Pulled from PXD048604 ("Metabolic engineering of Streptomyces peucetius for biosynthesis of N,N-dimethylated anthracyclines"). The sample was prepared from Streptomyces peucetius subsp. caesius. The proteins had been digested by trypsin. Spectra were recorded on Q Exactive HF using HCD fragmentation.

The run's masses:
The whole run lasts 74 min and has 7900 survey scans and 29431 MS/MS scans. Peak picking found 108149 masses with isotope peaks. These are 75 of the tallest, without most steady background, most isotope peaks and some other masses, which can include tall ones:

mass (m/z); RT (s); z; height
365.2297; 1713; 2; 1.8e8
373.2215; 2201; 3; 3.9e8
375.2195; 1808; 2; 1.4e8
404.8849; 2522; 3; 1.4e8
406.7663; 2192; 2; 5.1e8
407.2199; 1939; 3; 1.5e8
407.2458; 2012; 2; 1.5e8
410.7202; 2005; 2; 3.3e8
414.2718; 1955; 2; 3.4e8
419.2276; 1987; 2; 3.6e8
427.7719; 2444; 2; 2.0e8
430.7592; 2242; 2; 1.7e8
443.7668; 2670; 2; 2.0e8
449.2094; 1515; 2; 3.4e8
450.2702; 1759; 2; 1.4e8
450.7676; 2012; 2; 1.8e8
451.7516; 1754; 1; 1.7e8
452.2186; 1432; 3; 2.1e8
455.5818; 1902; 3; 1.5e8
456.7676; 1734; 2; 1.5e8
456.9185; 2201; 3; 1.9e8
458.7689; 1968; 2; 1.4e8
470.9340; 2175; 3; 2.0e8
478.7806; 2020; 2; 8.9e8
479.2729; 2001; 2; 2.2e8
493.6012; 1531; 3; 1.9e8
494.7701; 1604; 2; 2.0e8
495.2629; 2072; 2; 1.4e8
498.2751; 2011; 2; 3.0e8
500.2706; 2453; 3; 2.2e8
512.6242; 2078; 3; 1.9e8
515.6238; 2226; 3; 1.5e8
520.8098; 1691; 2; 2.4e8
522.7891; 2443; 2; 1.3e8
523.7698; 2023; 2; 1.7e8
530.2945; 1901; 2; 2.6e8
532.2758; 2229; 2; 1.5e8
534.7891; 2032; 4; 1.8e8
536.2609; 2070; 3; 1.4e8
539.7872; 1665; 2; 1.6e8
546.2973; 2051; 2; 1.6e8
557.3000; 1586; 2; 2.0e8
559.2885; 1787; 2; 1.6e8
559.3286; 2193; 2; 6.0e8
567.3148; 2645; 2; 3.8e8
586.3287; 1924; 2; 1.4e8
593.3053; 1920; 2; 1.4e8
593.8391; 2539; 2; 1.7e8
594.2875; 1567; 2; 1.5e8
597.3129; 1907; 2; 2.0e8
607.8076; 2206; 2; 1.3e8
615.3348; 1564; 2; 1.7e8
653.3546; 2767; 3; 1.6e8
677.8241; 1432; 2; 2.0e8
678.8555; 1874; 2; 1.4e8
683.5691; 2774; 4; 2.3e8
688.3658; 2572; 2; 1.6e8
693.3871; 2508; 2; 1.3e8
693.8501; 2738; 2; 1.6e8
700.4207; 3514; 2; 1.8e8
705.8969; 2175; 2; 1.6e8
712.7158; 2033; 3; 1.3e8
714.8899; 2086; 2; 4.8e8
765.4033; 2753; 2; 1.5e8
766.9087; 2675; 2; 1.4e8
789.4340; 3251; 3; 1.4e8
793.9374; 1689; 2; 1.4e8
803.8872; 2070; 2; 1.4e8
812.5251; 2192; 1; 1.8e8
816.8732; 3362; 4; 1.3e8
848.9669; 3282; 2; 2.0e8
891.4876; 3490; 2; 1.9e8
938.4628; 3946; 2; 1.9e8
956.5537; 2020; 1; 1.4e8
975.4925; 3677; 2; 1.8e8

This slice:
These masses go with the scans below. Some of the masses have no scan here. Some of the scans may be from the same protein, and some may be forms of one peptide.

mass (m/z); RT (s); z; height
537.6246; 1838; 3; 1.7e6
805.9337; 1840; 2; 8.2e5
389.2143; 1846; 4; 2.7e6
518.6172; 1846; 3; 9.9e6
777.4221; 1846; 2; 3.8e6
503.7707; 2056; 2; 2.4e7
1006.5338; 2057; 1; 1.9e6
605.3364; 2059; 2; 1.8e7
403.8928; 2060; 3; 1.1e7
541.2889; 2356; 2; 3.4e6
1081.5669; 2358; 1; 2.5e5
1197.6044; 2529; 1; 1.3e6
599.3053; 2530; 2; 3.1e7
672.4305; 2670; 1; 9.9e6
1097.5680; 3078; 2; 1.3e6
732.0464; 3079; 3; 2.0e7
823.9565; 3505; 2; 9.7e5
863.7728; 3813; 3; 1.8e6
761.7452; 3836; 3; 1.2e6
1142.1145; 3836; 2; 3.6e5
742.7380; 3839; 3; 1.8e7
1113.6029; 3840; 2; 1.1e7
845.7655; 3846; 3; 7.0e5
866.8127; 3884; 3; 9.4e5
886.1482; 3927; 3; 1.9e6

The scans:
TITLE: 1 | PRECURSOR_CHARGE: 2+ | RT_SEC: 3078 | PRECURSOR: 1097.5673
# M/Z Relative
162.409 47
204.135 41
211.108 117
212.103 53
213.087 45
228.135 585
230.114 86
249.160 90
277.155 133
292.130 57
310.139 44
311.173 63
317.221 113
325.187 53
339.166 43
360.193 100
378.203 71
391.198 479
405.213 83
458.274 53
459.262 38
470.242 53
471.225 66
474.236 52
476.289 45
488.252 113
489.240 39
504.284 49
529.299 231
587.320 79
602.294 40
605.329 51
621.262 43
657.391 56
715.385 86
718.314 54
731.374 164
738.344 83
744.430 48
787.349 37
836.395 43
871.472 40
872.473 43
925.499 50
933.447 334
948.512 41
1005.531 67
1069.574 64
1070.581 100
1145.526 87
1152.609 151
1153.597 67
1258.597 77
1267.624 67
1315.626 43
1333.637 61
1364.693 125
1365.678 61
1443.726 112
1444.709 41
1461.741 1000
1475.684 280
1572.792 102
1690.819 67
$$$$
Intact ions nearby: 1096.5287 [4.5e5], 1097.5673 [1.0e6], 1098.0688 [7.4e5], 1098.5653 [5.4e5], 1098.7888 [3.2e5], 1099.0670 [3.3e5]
Suggested sequence: VQYLTQPPDFGGFSKPDLGK, 99%
Source protein: BMP family ABC transporter substrate-binding protein (OGH68_22815, A0ABY6IAH3)
Fragment annotation: 204.135 = y2, 211.108 = b2-NH3, 212.103 = internal-TQ-H2O, 213.087 = internal-PD, 228.135 = b2, 230.114 = internal-TQ, 249.160 = internal-YL-CO, 277.155 = internal-YL, 292.130 = internal-QY, 310.139 = internal-PPD, 317.221 = y3, 360.193 = internal-YLT-H2O, 378.203 = internal-YLT, 391.198 = b3, 405.213 = internal-QYL, 476.289 = a4, 504.284 = b4, 529.299 = y5, 587.320 = b5-H2O, 605.329 = b5, 657.391 = y6, 715.385 = b6-H2O, 731.374 = y14 2+, 744.430 = y7, 948.512 = y9, 1005.531 = y10, 1152.609 = y11, 1267.624 = y12, 1364.693 = y13, 1443.726 = y14-H2O, 1444.709 = y14-NH3, 1461.741 = y14, 1572.792 = y15-NH3, 1690.819 = y16

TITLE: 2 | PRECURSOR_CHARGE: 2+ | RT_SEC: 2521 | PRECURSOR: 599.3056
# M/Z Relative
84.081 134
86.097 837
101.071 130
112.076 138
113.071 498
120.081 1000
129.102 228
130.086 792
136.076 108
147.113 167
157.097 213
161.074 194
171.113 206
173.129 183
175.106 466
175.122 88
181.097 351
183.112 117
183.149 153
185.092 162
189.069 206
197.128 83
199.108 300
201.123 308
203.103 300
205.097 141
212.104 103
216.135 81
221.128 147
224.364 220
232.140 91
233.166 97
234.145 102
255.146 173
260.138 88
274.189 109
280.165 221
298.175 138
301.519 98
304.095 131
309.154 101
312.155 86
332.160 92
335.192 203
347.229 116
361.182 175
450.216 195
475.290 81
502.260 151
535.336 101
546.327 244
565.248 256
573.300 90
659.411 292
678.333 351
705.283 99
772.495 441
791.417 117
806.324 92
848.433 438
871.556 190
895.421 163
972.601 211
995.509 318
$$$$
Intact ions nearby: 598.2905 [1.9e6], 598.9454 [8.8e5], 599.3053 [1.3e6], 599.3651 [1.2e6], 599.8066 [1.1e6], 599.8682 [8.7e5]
Suggested sequence: TTFGLIDDTSK, 99%
Source protein: BMP family ABC transporter substrate-binding protein (OGH68_22815, A0ABY6IAH3)
Fragment annotation: 84.081 = immonium K-NH3, 86.097 = immonium L/I, 120.081 = immonium F, 129.102 = y1-H2O, 130.086 = y1-NH3, 147.113 = y1, 171.113 = internal-GL, 175.106 = a2, 185.092 = b2-H2O, 203.103 = b2, 205.097 = internal-FG, 216.135 = y2-H2O, 234.145 = y2, 332.160 = b3-H2O, 335.192 = y3, 450.216 = y4, 502.260 = b5-H2O, 565.248 = y5, 678.333 = y6, 791.417 = y7, 848.433 = y8, 995.509 = y9
Likely also present: GMDITVVTTATNDDEGR, 3+, precursor 598.95. Ions: 189.069 = b2, 232.140 = y2, 304.095 = b3, 361.182 = y3, 705.283 = y6, 806.324 = y7

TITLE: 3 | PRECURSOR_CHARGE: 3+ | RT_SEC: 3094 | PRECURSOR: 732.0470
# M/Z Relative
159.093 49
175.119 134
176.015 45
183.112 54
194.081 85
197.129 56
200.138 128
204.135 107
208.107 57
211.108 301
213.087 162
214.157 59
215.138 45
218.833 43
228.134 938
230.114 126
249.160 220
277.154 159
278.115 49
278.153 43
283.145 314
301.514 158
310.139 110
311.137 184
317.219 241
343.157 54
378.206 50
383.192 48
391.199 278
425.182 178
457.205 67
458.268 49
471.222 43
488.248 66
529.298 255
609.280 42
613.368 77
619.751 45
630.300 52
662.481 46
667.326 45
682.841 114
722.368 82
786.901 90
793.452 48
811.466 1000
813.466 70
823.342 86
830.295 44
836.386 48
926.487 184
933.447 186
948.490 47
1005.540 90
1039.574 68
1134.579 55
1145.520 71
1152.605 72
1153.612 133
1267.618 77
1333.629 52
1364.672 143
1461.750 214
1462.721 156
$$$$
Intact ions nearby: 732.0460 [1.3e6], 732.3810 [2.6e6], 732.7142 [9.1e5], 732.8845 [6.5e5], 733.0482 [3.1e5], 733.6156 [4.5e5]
The same neutral mass as scan 1, in a different charge state and at about the same time. The peaks in common include scan 1's y2, y3, y5, y10, y11, y12, y13 and y14.
Suggested sequence: VQYLTQPPDFGGFSKPDLGK, 99%
Source protein: BMP family ABC transporter substrate-binding protein (OGH68_22815, A0ABY6IAH3)
Fragment annotation: 200.138 = a2, 204.135 = y2, 211.108 = b2-NH3, 228.134 = b2, 310.139 = internal-PPD, 317.219 = y3, 378.206 = internal-YLT, 383.192 = internal-PDLG, 391.199 = b3, 457.205 = internal-PPDF, 529.298 = y5, 682.841 = y13 2+, 722.368 = y14-H2O 2+, 1005.540 = y10, 1152.605 = y11, 1267.618 = y12, 1364.672 = y13, 1461.750 = y14

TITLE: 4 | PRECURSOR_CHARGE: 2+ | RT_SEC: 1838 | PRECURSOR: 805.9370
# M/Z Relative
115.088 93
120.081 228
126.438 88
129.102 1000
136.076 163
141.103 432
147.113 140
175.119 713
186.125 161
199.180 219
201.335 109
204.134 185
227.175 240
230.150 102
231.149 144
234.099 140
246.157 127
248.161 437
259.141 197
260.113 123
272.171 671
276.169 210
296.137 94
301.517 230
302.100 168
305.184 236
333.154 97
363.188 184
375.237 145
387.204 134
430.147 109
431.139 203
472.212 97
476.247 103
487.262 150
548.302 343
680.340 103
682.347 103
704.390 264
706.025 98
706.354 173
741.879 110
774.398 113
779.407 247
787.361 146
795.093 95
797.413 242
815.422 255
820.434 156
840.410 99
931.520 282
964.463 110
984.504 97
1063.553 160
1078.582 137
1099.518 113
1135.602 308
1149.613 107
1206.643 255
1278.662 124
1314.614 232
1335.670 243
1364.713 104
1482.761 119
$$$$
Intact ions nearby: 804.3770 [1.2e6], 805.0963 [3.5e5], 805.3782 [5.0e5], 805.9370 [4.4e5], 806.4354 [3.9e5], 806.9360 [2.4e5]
Suggested sequence: KFEAGFVQGVK(cam)DTK, 40%; else other, 60%
Source protein: BMP family ABC transporter substrate-binding protein (OGH68_22815, A0ABY6IAH3), if the peptide is right
Fragment annotation: 120.081 = immonium F, 129.102 = y1-H2O, 147.113 = y1, 230.150 = y2-H2O, 248.161 = y2, 259.141 = b2-NH3, 276.169 = b2, 363.188 = y3, 387.204 = b3-H2O, 476.247 = b4, 548.302 = y4, 680.340 = b6, 682.347 = b12 2+, 704.390 = y6, 741.879 = y13 2+, 779.407 = b7, 797.413 = precursor-NH3 2+, 815.422 = y7-NH3, 931.520 = y8, 1063.553 = b10, 1078.582 = y9, 1135.602 = y10, 1206.643 = y11, 1335.670 = y12, 1482.761 = y13

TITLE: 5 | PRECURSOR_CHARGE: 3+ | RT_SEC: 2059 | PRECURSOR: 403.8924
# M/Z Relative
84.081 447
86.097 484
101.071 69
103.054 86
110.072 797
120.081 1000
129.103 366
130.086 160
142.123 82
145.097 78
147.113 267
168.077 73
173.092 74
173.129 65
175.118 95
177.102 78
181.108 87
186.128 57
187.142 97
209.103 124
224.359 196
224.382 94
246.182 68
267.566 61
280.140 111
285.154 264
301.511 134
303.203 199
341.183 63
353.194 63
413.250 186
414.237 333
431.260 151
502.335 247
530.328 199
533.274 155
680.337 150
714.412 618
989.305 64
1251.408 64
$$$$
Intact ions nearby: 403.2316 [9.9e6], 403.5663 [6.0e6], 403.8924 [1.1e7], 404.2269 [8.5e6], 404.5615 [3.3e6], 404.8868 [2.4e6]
Suggested sequence: KFEAGFVQGVK, 99%
Source protein: BMP family ABC transporter substrate-binding protein (OGH68_22815, A0ABY6IAH3)
Fragment annotation: 84.081 = immonium K-NH3, 101.071 = immonium Q, 120.081 = immonium F, 129.103 = y1-H2O, 130.086 = y1-NH3, 147.113 = y1, 246.182 = y2, 285.154 = internal-VQG, 303.203 = y3, 413.250 = y4-H2O, 414.237 = y4-NH3, 431.260 = y4, 530.328 = y5, 533.274 = b5, 680.337 = b6

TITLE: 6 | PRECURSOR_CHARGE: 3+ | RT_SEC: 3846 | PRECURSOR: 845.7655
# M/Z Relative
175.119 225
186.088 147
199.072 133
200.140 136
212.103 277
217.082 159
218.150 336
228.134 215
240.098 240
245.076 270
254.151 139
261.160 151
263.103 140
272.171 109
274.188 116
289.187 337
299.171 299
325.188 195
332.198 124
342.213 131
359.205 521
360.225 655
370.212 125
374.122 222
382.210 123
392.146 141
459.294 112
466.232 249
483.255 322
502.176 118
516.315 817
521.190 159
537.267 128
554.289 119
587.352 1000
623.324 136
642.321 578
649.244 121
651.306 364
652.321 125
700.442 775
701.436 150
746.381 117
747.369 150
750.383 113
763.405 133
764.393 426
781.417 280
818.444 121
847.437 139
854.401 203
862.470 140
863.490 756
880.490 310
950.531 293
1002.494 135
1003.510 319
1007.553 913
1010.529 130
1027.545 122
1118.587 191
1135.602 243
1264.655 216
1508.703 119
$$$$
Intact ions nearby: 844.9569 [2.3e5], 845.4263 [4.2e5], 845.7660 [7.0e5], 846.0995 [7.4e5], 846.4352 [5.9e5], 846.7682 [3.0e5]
Suggested sequence: TGPNIANLVFN(deam)EEQGSYLAGVAAAK, 90%
Source protein: BMP family ABC transporter substrate-binding protein (OGH68_22815, A0ABY6IAH3)
Fragment annotation: 186.088 = internal-AN, 200.140 = y2-H2O, 212.103 = internal-PN, 217.082 = internal-N(deam)E-CO, 218.150 = y2, 228.134 = a3, 245.076 = internal-N(deam)E, 263.103 = internal-FN(deam), 289.187 = y3, 299.171 = internal-NIA, 325.188 = internal-PNI, 342.213 = y8-NH3 2+, 360.225 = y4, 374.122 = internal-N(deam)EE, 382.210 = internal-GPNI, 392.146 = internal-FN(deam)E, 459.294 = y5, 466.232 = b5-NH3, 483.255 = b5, 502.176 = internal-N(deam)EEQ, 516.315 = y6, 521.190 = internal-FN(deam)EE, 537.267 = b6-NH3, 554.289 = b6, 587.352 = y7, 651.306 = b7-NH3, 700.442 = y8, 763.405 = b8-H2O, 764.393 = b8-NH3, 781.417 = b8, 862.470 = b9-H2O, 863.490 = y9, 880.490 = b9, 950.531 = y10, 1007.553 = y11, 1010.529 = b10-NH3, 1027.545 = b10, 1118.587 = y12-NH3, 1135.602 = y12, 1264.655 = y13, 1508.703 = y15

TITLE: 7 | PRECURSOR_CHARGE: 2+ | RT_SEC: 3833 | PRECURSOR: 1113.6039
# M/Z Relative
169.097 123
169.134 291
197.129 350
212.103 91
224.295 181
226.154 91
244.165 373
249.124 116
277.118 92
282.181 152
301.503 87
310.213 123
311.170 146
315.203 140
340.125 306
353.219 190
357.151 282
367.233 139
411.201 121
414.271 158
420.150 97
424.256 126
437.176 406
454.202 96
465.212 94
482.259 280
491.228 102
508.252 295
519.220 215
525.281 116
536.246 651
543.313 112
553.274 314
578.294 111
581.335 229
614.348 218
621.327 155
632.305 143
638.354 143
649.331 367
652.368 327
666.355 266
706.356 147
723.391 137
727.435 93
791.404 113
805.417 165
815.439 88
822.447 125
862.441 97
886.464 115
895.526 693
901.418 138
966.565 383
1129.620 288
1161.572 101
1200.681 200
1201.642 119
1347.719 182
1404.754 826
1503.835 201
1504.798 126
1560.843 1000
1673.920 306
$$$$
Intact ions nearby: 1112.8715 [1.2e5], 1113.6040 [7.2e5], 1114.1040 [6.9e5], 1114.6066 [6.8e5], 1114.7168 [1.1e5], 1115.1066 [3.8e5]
Suggested sequence: AGNNPVIGVGFAYAPAIAEVAPK, 99%
Source protein: BMP family ABC transporter substrate-binding protein (OGH68_22815, A0ABY6IAH3)
Fragment annotation: 169.097 = internal-AP, 169.134 = internal-PV-CO, 197.129 = internal-PV, 212.103 = internal-NP, 226.154 = y2-H2O, 244.165 = y2, 282.181 = internal-PAI, 310.213 = internal-PVI, 311.170 = internal-NPV, 315.203 = y3, 340.125 = b4-NH3, 353.219 = internal-APAI, 357.151 = b4, 367.233 = internal-PVIG, 414.271 = y4, 424.256 = internal-NPVI, 437.176 = b5-NH3, 454.202 = b5, 482.259 = internal-PAIAE, 525.281 = a6, 536.246 = b6-NH3, 543.313 = y5, 553.274 = b6, 614.348 = y6, 649.331 = b7-NH3, 666.355 = b7, 706.356 = b8-NH3, 727.435 = y7, 805.417 = b9-NH3, 822.447 = b9, 862.441 = b10-NH3, 895.526 = y9, 966.565 = y10, 1129.620 = y11, 1200.681 = y12, 1347.719 = y13, 1404.754 = y14, 1503.835 = y15, 1560.843 = y16, 1673.920 = y17

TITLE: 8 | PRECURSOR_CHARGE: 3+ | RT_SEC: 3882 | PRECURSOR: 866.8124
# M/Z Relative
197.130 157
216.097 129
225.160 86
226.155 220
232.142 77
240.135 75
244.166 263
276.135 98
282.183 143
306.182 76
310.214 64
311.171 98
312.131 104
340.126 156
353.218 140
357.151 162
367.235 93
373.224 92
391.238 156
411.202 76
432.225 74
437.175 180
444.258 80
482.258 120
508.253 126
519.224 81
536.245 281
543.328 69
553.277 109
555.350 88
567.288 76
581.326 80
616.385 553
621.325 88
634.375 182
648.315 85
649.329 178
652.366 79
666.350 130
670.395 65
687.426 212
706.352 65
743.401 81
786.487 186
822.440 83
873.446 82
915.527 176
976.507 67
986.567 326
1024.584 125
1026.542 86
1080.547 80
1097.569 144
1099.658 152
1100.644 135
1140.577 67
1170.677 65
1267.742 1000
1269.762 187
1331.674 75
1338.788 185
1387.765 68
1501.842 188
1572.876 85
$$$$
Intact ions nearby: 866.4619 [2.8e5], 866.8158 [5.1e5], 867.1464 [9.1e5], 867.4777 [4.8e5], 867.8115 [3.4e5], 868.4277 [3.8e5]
Compared with scan 7, the neutral mass is about 372.22 Da heavier. Recurring here: scan 7's b4, b6, b7, b9 and y2. Shifted by that mass: scan 7's y3 to 687.426 (y6 here), y4 to 786.487 (y7 here), y5 to 915.527 (y8 here), y6 to 986.567 (y9 here), y7 to 1099.658 (y10 here).
Suggested sequence: AGNNPVIGVGFAYAPAIAEVAPKFPK, 99%
Source protein: BMP family ABC transporter substrate-binding protein (OGH68_22815, A0ABY6IAH3)
Fragment annotation: 197.130 = internal-PV, 226.155 = y2-H2O, 240.135 = internal-APA, 244.166 = y2, 276.135 = internal-GFA, 282.183 = internal-PAI, 310.214 = internal-PVI, 311.171 = internal-NPV, 340.126 = b4-NH3, 353.218 = internal-APAI, 357.151 = b4, 367.235 = internal-PVIG, 373.224 = y3-H2O, 391.238 = y3, 437.175 = b5-NH3, 444.258 = internal-APKF, 482.258 = internal-PAIAE, 536.245 = b6-NH3, 553.277 = b6, 581.326 = internal-PAIAEV, 616.385 = y5, 634.375 = y12 2+, 649.329 = b7-NH3, 666.350 = b7, 670.395 = y6-NH3, 687.426 = y6, 706.352 = b8-NH3, 786.487 = y7, 822.440 = b9, 915.527 = y8, 986.567 = y9, 1026.542 = b11, 1080.547 = b12-NH3, 1097.569 = b12, 1099.658 = y10, 1170.677 = y11, 1267.742 = y12, 1331.674 = b14, 1338.788 = y13, 1501.842 = y14, 1572.876 = y15

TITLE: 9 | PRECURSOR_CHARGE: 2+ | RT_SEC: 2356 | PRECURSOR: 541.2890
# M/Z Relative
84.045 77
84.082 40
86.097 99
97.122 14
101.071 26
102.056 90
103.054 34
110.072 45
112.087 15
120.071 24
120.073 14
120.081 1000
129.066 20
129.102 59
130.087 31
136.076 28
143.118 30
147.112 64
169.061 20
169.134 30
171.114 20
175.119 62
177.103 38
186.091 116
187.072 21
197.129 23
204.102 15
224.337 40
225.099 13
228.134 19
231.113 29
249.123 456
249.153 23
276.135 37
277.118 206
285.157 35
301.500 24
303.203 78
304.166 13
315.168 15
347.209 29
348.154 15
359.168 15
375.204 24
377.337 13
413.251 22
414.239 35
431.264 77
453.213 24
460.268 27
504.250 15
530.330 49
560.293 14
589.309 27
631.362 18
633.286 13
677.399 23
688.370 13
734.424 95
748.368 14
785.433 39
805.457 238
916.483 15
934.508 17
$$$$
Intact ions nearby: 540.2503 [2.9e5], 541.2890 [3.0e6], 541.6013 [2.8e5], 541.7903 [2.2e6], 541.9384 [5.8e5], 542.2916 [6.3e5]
Relative to scan 5, this peptide measures about 128.09 Da lighter. Shared peaks include scan 5's y1, y3, y4 and y5.
Suggested sequence: FEAGFVQGVK, 99%
Source protein: BMP family ABC transporter substrate-binding protein (OGH68_22815, A0ABY6IAH3)
Fragment annotation: 84.045 = immonium E-H2O, 84.082 = immonium K-NH3, 101.071 = immonium Q, 102.056 = immonium E, 120.081 = immonium F, 129.066 = internal-AG, 129.102 = y1-H2O, 130.087 = y1-NH3, 147.112 = y1, 228.134 = internal-VQ, 249.123 = a2, 276.135 = internal-AGF, 277.118 = b2, 285.157 = internal-VQG, 303.203 = y3, 304.166 = internal-GFV, 348.154 = b3, 375.204 = internal-FVQ, 413.251 = y4-H2O, 414.239 = y4-NH3, 431.264 = y4, 530.330 = y5, 677.399 = y6, 734.424 = y7, 805.457 = y8, 916.483 = y9-H2O, 934.508 = y9

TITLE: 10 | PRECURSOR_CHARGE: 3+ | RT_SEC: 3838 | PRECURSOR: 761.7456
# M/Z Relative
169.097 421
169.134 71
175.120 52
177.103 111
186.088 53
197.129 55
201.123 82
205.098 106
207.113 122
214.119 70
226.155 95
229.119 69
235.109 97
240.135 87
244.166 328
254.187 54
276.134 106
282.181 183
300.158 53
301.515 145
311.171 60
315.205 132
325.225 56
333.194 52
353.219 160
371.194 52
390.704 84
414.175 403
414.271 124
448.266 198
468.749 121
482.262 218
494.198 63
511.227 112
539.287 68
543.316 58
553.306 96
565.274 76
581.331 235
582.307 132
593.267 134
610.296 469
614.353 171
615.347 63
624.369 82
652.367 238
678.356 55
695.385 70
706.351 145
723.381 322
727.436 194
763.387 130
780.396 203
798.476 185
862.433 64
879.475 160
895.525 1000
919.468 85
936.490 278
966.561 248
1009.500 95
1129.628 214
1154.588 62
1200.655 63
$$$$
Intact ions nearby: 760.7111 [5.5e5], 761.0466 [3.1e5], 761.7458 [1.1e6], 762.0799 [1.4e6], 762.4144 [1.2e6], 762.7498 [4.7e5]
Against scan 7, the neutral mass is about 57.02 Da heavier. Shared peaks include that scan's y4, y5, y6, y7, y9, y10, y11 and y12. Moved by the same mass: that scan's b4 to 414.175, b5 to 511.227, b6 to 610.296, b7 to 723.381, b9 to 879.475.
Suggested sequence: (cam)-AGNNPVIGVGFAYAPAIAEVAPK, 75%; else other, 25%
Source protein: BMP family ABC transporter substrate-binding protein (OGH68_22815, A0ABY6IAH3), if the peptide is right
Fragment annotation: 169.097 = internal-AP, 169.134 = internal-PV-CO, 177.103 = internal-GF-CO, 186.088 = b2, 197.129 = internal-PV, 201.123 = internal-EV-CO, 205.098 = internal-GF, 207.113 = internal-AY-CO, 214.119 = internal-GVG, 226.155 = y2-H2O, 229.119 = internal-EV, 235.109 = internal-AY, 240.135 = internal-APA, 244.166 = y2, 276.134 = internal-GFA, 282.181 = internal-PAI, 300.158 = internal-AEV, 311.171 = internal-NPV, 315.205 = y3, 353.219 = internal-APAI, 371.194 = internal-AEVA, 414.175 = b4, 414.271 = y4, 448.266 = y9 2+, 482.262 = internal-PAIAE, 494.198 = b5-NH3, 511.227 = b5, 543.316 = y5, 581.331 = internal-PAIAEV, 593.267 = b6-NH3, 610.296 = b6, 614.353 = y6, 695.385 = a7, 706.351 = b7-NH3, 723.381 = b7, 727.436 = y7, 780.396 = b8, 798.476 = y8, 879.475 = b9, 895.525 = y9, 919.468 = b10-NH3, 936.490 = b10, 966.561 = y10, 1129.628 = y11, 1154.588 = b12, 1200.655 = y12

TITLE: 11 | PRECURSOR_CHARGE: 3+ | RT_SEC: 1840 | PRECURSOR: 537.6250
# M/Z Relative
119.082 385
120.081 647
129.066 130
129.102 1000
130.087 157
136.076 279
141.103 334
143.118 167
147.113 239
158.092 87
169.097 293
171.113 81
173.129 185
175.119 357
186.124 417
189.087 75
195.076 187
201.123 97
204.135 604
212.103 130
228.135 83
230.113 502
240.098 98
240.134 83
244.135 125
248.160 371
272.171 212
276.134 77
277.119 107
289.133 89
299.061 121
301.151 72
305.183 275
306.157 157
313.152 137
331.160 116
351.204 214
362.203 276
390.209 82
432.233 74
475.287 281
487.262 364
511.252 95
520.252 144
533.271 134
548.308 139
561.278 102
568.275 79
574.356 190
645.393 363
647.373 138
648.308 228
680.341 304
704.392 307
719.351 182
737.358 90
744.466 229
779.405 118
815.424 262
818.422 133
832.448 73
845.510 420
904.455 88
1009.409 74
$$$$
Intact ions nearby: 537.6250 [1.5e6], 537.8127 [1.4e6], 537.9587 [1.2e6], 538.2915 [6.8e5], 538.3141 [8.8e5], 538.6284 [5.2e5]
Compared with scan 5, this peptide measures about 401.20 Da heavier. Shared peaks include that scan's b5, b6 and y1. Moved by the same mass: scan 5's y2 to 647.373 (y5 here), y3 to 704.392 (y6 here), y4 to 832.448 (y7 here).
Suggested sequence: KFEAGFVQGVK(cam)DTK, 60%; else KFEAGFVQGVKD(cam)TK, 10%; else other, 30%
Source protein: BMP family ABC transporter substrate-binding protein (OGH68_22815, A0ABY6IAH3), if the peptide is right
Fragment annotation (first sequence): 120.081 = immonium F, 129.102 = y1-H2O, 130.087 = y1-NH3, 147.113 = y1, 230.113 = b4-NH3 2+, 248.160 = y2, 276.134 = internal-AGF, 390.209 = b7 2+, 533.271 = b5, 548.308 = y4, 647.373 = y5, 680.341 = b6, 704.392 = y6, 779.405 = b7, 815.424 = y7-NH3, 832.448 = y7

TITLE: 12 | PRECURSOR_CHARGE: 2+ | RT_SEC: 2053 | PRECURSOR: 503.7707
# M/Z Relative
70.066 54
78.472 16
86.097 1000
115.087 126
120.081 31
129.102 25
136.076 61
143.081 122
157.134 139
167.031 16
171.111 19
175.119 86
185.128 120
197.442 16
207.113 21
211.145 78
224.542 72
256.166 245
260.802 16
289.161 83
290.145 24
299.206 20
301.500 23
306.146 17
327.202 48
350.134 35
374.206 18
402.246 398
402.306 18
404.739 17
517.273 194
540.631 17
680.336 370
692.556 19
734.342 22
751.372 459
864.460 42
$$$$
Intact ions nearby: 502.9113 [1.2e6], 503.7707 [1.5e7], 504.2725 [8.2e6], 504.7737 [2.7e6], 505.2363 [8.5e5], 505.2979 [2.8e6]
Suggested sequence: AAIAYDIGGR, 99%
Source protein: BMP family ABC transporter substrate-binding protein (OGH68_22815, A0ABY6IAH3)
Fragment annotation: 86.097 = immonium L/I, 115.087 = a2, 136.076 = immonium Y, 143.081 = b2, 157.134 = internal-AI-CO, 171.111 = internal-IG, 175.119 = y1, 185.128 = internal-AI, 256.166 = b3, 289.161 = y3, 299.206 = a4, 327.202 = b4, 350.134 = internal-AYD, 402.246 = y4, 517.273 = y5, 680.336 = y6, 734.342 = y7-NH3, 751.372 = y7, 864.460 = y8

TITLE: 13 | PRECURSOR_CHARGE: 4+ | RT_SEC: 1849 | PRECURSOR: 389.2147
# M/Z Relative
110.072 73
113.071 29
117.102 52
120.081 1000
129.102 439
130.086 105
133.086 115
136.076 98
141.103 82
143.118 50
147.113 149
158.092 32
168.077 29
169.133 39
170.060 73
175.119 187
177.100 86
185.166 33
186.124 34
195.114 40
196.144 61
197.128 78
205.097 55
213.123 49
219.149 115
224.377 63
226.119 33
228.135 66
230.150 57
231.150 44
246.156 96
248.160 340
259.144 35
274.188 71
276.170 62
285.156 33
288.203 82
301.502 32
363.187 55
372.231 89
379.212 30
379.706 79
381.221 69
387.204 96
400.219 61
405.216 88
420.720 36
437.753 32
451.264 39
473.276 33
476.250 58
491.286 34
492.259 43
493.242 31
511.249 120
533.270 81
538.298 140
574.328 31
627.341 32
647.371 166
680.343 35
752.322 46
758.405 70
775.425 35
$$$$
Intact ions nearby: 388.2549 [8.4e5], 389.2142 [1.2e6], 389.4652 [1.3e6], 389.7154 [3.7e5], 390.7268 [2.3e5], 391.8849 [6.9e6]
Relative to scan 5, this peptide measures about 344.17 Da heavier. The peaks in common include scan 5's b5, b6 and y1. Shifted by that mass: that scan's y3 to 647.371 (y6 here), y4 to 775.425 (y7 here).
Suggested sequence: KFEAGFVQGVKDTK, 99%
Source protein: BMP family ABC transporter substrate-binding protein (OGH68_22815, A0ABY6IAH3)
Fragment annotation: 120.081 = immonium F, 129.102 = y1-H2O, 130.086 = y1-NH3, 147.113 = y1, 177.100 = internal-GF-CO, 205.097 = internal-GF, 228.135 = internal-VQ, 230.150 = y2-H2O, 248.160 = y2, 276.170 = b2, 285.156 = internal-VQG, 363.187 = y3, 379.212 = y7-H2O 2+, 379.706 = y7-NH3 2+, 387.204 = b3-H2O, 400.219 = internal-GVKD, 405.216 = b3, 437.753 = y8 2+, 473.276 = y4-H2O, 476.250 = b4, 491.286 = y4, 533.270 = b5, 647.371 = y6, 680.343 = b6, 758.405 = y7-NH3, 775.425 = y7

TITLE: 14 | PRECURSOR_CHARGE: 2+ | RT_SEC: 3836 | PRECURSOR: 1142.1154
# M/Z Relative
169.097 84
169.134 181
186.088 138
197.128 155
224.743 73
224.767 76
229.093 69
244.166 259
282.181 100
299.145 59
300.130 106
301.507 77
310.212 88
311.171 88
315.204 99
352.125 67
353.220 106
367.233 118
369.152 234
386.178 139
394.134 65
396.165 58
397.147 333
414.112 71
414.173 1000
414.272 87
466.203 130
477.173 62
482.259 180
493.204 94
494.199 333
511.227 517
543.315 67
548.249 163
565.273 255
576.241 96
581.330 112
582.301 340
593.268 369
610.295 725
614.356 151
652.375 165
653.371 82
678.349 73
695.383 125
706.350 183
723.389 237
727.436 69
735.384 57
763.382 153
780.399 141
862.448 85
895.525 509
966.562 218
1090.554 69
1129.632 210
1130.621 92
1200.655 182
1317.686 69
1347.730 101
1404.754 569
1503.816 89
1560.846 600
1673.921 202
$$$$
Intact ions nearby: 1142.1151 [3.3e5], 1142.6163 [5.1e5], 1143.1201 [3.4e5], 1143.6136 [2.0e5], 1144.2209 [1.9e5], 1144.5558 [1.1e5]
Relative to scan 7, this peptide measures about 57.02 Da heavier. The peaks in common include scan 7's y10, y11, y12, y13, y14, y15, y16 and y17. Shifted by that mass: that scan's b4 to 414.173, b5 to 511.227, b6 to 610.295.
Suggested sequence: (cam)-AGNNPVIGVGFAYAPAIAEVAPK, 55%; else other, 45%
Source protein: BMP family ABC transporter substrate-binding protein (OGH68_22815, A0ABY6IAH3), if the peptide is right
Fragment annotation: 169.097 = internal-AP, 169.134 = internal-PV-CO, 186.088 = b2, 197.128 = internal-PV, 229.093 = internal-NN, 244.166 = y2, 282.181 = internal-PAI, 300.130 = b3, 310.212 = internal-PVI, 311.171 = internal-NPV, 315.204 = y3, 353.220 = internal-APAI, 367.233 = internal-PVIG, 386.178 = a4, 396.165 = b4-H2O, 397.147 = b4-NH3, 414.173 = b4, 414.272 = y4, 482.259 = internal-PAIAE, 494.199 = b5-NH3, 511.227 = b5, 543.315 = y5, 581.330 = internal-PAIAEV, 582.301 = a6, 593.268 = b6-NH3, 610.295 = b6, 614.356 = y6, 706.350 = b7-NH3, 727.436 = y7, 780.399 = b8, 862.448 = b9-NH3, 895.525 = y9, 966.562 = y10, 1129.632 = y11, 1200.655 = y12, 1347.730 = y13, 1404.754 = y14, 1503.816 = y15, 1560.846 = y16, 1673.921 = y17

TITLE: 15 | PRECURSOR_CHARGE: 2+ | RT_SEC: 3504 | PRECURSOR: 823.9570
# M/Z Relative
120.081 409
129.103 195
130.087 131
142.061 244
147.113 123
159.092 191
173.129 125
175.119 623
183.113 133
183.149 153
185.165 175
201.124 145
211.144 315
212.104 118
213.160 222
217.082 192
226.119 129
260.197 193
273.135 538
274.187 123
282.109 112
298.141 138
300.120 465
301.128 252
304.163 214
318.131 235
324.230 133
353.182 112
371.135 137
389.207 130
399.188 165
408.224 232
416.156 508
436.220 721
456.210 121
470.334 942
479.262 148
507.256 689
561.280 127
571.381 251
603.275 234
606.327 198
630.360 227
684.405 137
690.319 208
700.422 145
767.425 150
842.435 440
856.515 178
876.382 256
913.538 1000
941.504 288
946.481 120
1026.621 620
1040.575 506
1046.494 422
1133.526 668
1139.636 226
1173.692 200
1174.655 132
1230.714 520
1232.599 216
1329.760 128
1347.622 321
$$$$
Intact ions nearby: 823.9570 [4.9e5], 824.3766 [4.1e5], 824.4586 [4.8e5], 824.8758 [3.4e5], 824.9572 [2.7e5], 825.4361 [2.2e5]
Suggested sequence: TDTVGFIGGVETPLIK, 99%
Source protein: BMP family ABC transporter substrate-binding protein (OGH68_22815, A0ABY6IAH3)
Fragment annotation: 120.081 = immonium F, 129.103 = y1-H2O, 130.087 = y1-NH3, 147.113 = y1, 217.082 = b2, 260.197 = y2, 300.120 = b3-H2O, 318.131 = b3, 324.230 = internal-PLI, 399.188 = b4-H2O, 456.210 = b5-H2O, 470.334 = y4, 571.381 = y5, 603.275 = b6-H2O, 700.422 = y6, 856.515 = y8, 913.538 = y9, 1026.621 = y10, 1173.692 = y11, 1230.714 = y12

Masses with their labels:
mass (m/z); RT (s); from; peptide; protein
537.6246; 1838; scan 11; KFEAGFVQGVK(cam)DTK (uncertain); BMP family ABC transporter substrate-binding protein (A0ABY6IAH3), if the peptide is right
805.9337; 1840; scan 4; KFEAGFVQGVK(cam)DTK (only a guess); BMP family ABC transporter substrate-binding protein (A0ABY6IAH3), if the peptide is right
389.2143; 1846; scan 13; KFEAGFVQGVKDTK; BMP family ABC transporter substrate-binding protein (A0ABY6IAH3)
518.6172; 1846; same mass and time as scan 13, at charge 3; KFEAGFVQGVKDTK; BMP family ABC transporter substrate-binding protein (A0ABY6IAH3)
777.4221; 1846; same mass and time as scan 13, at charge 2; KFEAGFVQGVKDTK; BMP family ABC transporter substrate-binding protein (A0ABY6IAH3)
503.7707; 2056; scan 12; AAIAYDIGGR; BMP family ABC transporter substrate-binding protein (A0ABY6IAH3)
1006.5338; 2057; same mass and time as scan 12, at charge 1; AAIAYDIGGR; BMP family ABC transporter substrate-binding protein (A0ABY6IAH3)
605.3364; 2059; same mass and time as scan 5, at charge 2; KFEAGFVQGVK; BMP family ABC transporter substrate-binding protein (A0ABY6IAH3)
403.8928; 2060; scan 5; KFEAGFVQGVK; BMP family ABC transporter substrate-binding protein (A0ABY6IAH3)
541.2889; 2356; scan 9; FEAGFVQGVK; BMP family ABC transporter substrate-binding protein (A0ABY6IAH3)
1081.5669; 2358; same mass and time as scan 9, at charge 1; FEAGFVQGVK; BMP family ABC transporter substrate-binding protein (A0ABY6IAH3)
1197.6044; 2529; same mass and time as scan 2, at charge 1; TTFGLIDDTSK; BMP family ABC transporter substrate-binding protein (A0ABY6IAH3)
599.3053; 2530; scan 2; TTFGLIDDTSK; BMP family ABC transporter substrate-binding protein (A0ABY6IAH3)
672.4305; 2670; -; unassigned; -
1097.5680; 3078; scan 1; VQYLTQPPDFGGFSKPDLGK; BMP family ABC transporter substrate-binding protein (A0ABY6IAH3)
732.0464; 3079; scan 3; VQYLTQPPDFGGFSKPDLGK; BMP family ABC transporter substrate-binding protein (A0ABY6IAH3)
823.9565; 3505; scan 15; TDTVGFIGGVETPLIK; BMP family ABC transporter substrate-binding protein (A0ABY6IAH3)
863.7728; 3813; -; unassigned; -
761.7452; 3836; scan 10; (cam)-AGNNPVIGVGFAYAPAIAEVAPK (uncertain); BMP family ABC transporter substrate-binding protein (A0ABY6IAH3), if the peptide is right
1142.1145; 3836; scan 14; (cam)-AGNNPVIGVGFAYAPAIAEVAPK (uncertain); BMP family ABC transporter substrate-binding protein (A0ABY6IAH3), if the peptide is right
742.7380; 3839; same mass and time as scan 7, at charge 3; AGNNPVIGVGFAYAPAIAEVAPK; BMP family ABC transporter substrate-binding protein (A0ABY6IAH3)
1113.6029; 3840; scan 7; AGNNPVIGVGFAYAPAIAEVAPK; BMP family ABC transporter substrate-binding protein (A0ABY6IAH3)
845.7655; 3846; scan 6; TGPNIANLVFN(deam)EEQGSYLAGVAAAK; BMP family ABC transporter substrate-binding protein (A0ABY6IAH3)
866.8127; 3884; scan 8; AGNNPVIGVGFAYAPAIAEVAPKFPK; BMP family ABC transporter substrate-binding protein (A0ABY6IAH3)
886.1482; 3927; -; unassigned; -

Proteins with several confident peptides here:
- Scans 1, 2, 3, 5, 6, 7, 8, 9, 12, 13 and 15: 10 peptides of BMP family ABC transporter substrate-binding protein (OGH68_22815, A0ABY6IAH3). These scans cover residues 42-51, 99-160, 164-193 and 200-219 of its 350 residues. Scans 4, 10, 11 and 14 may belong here too.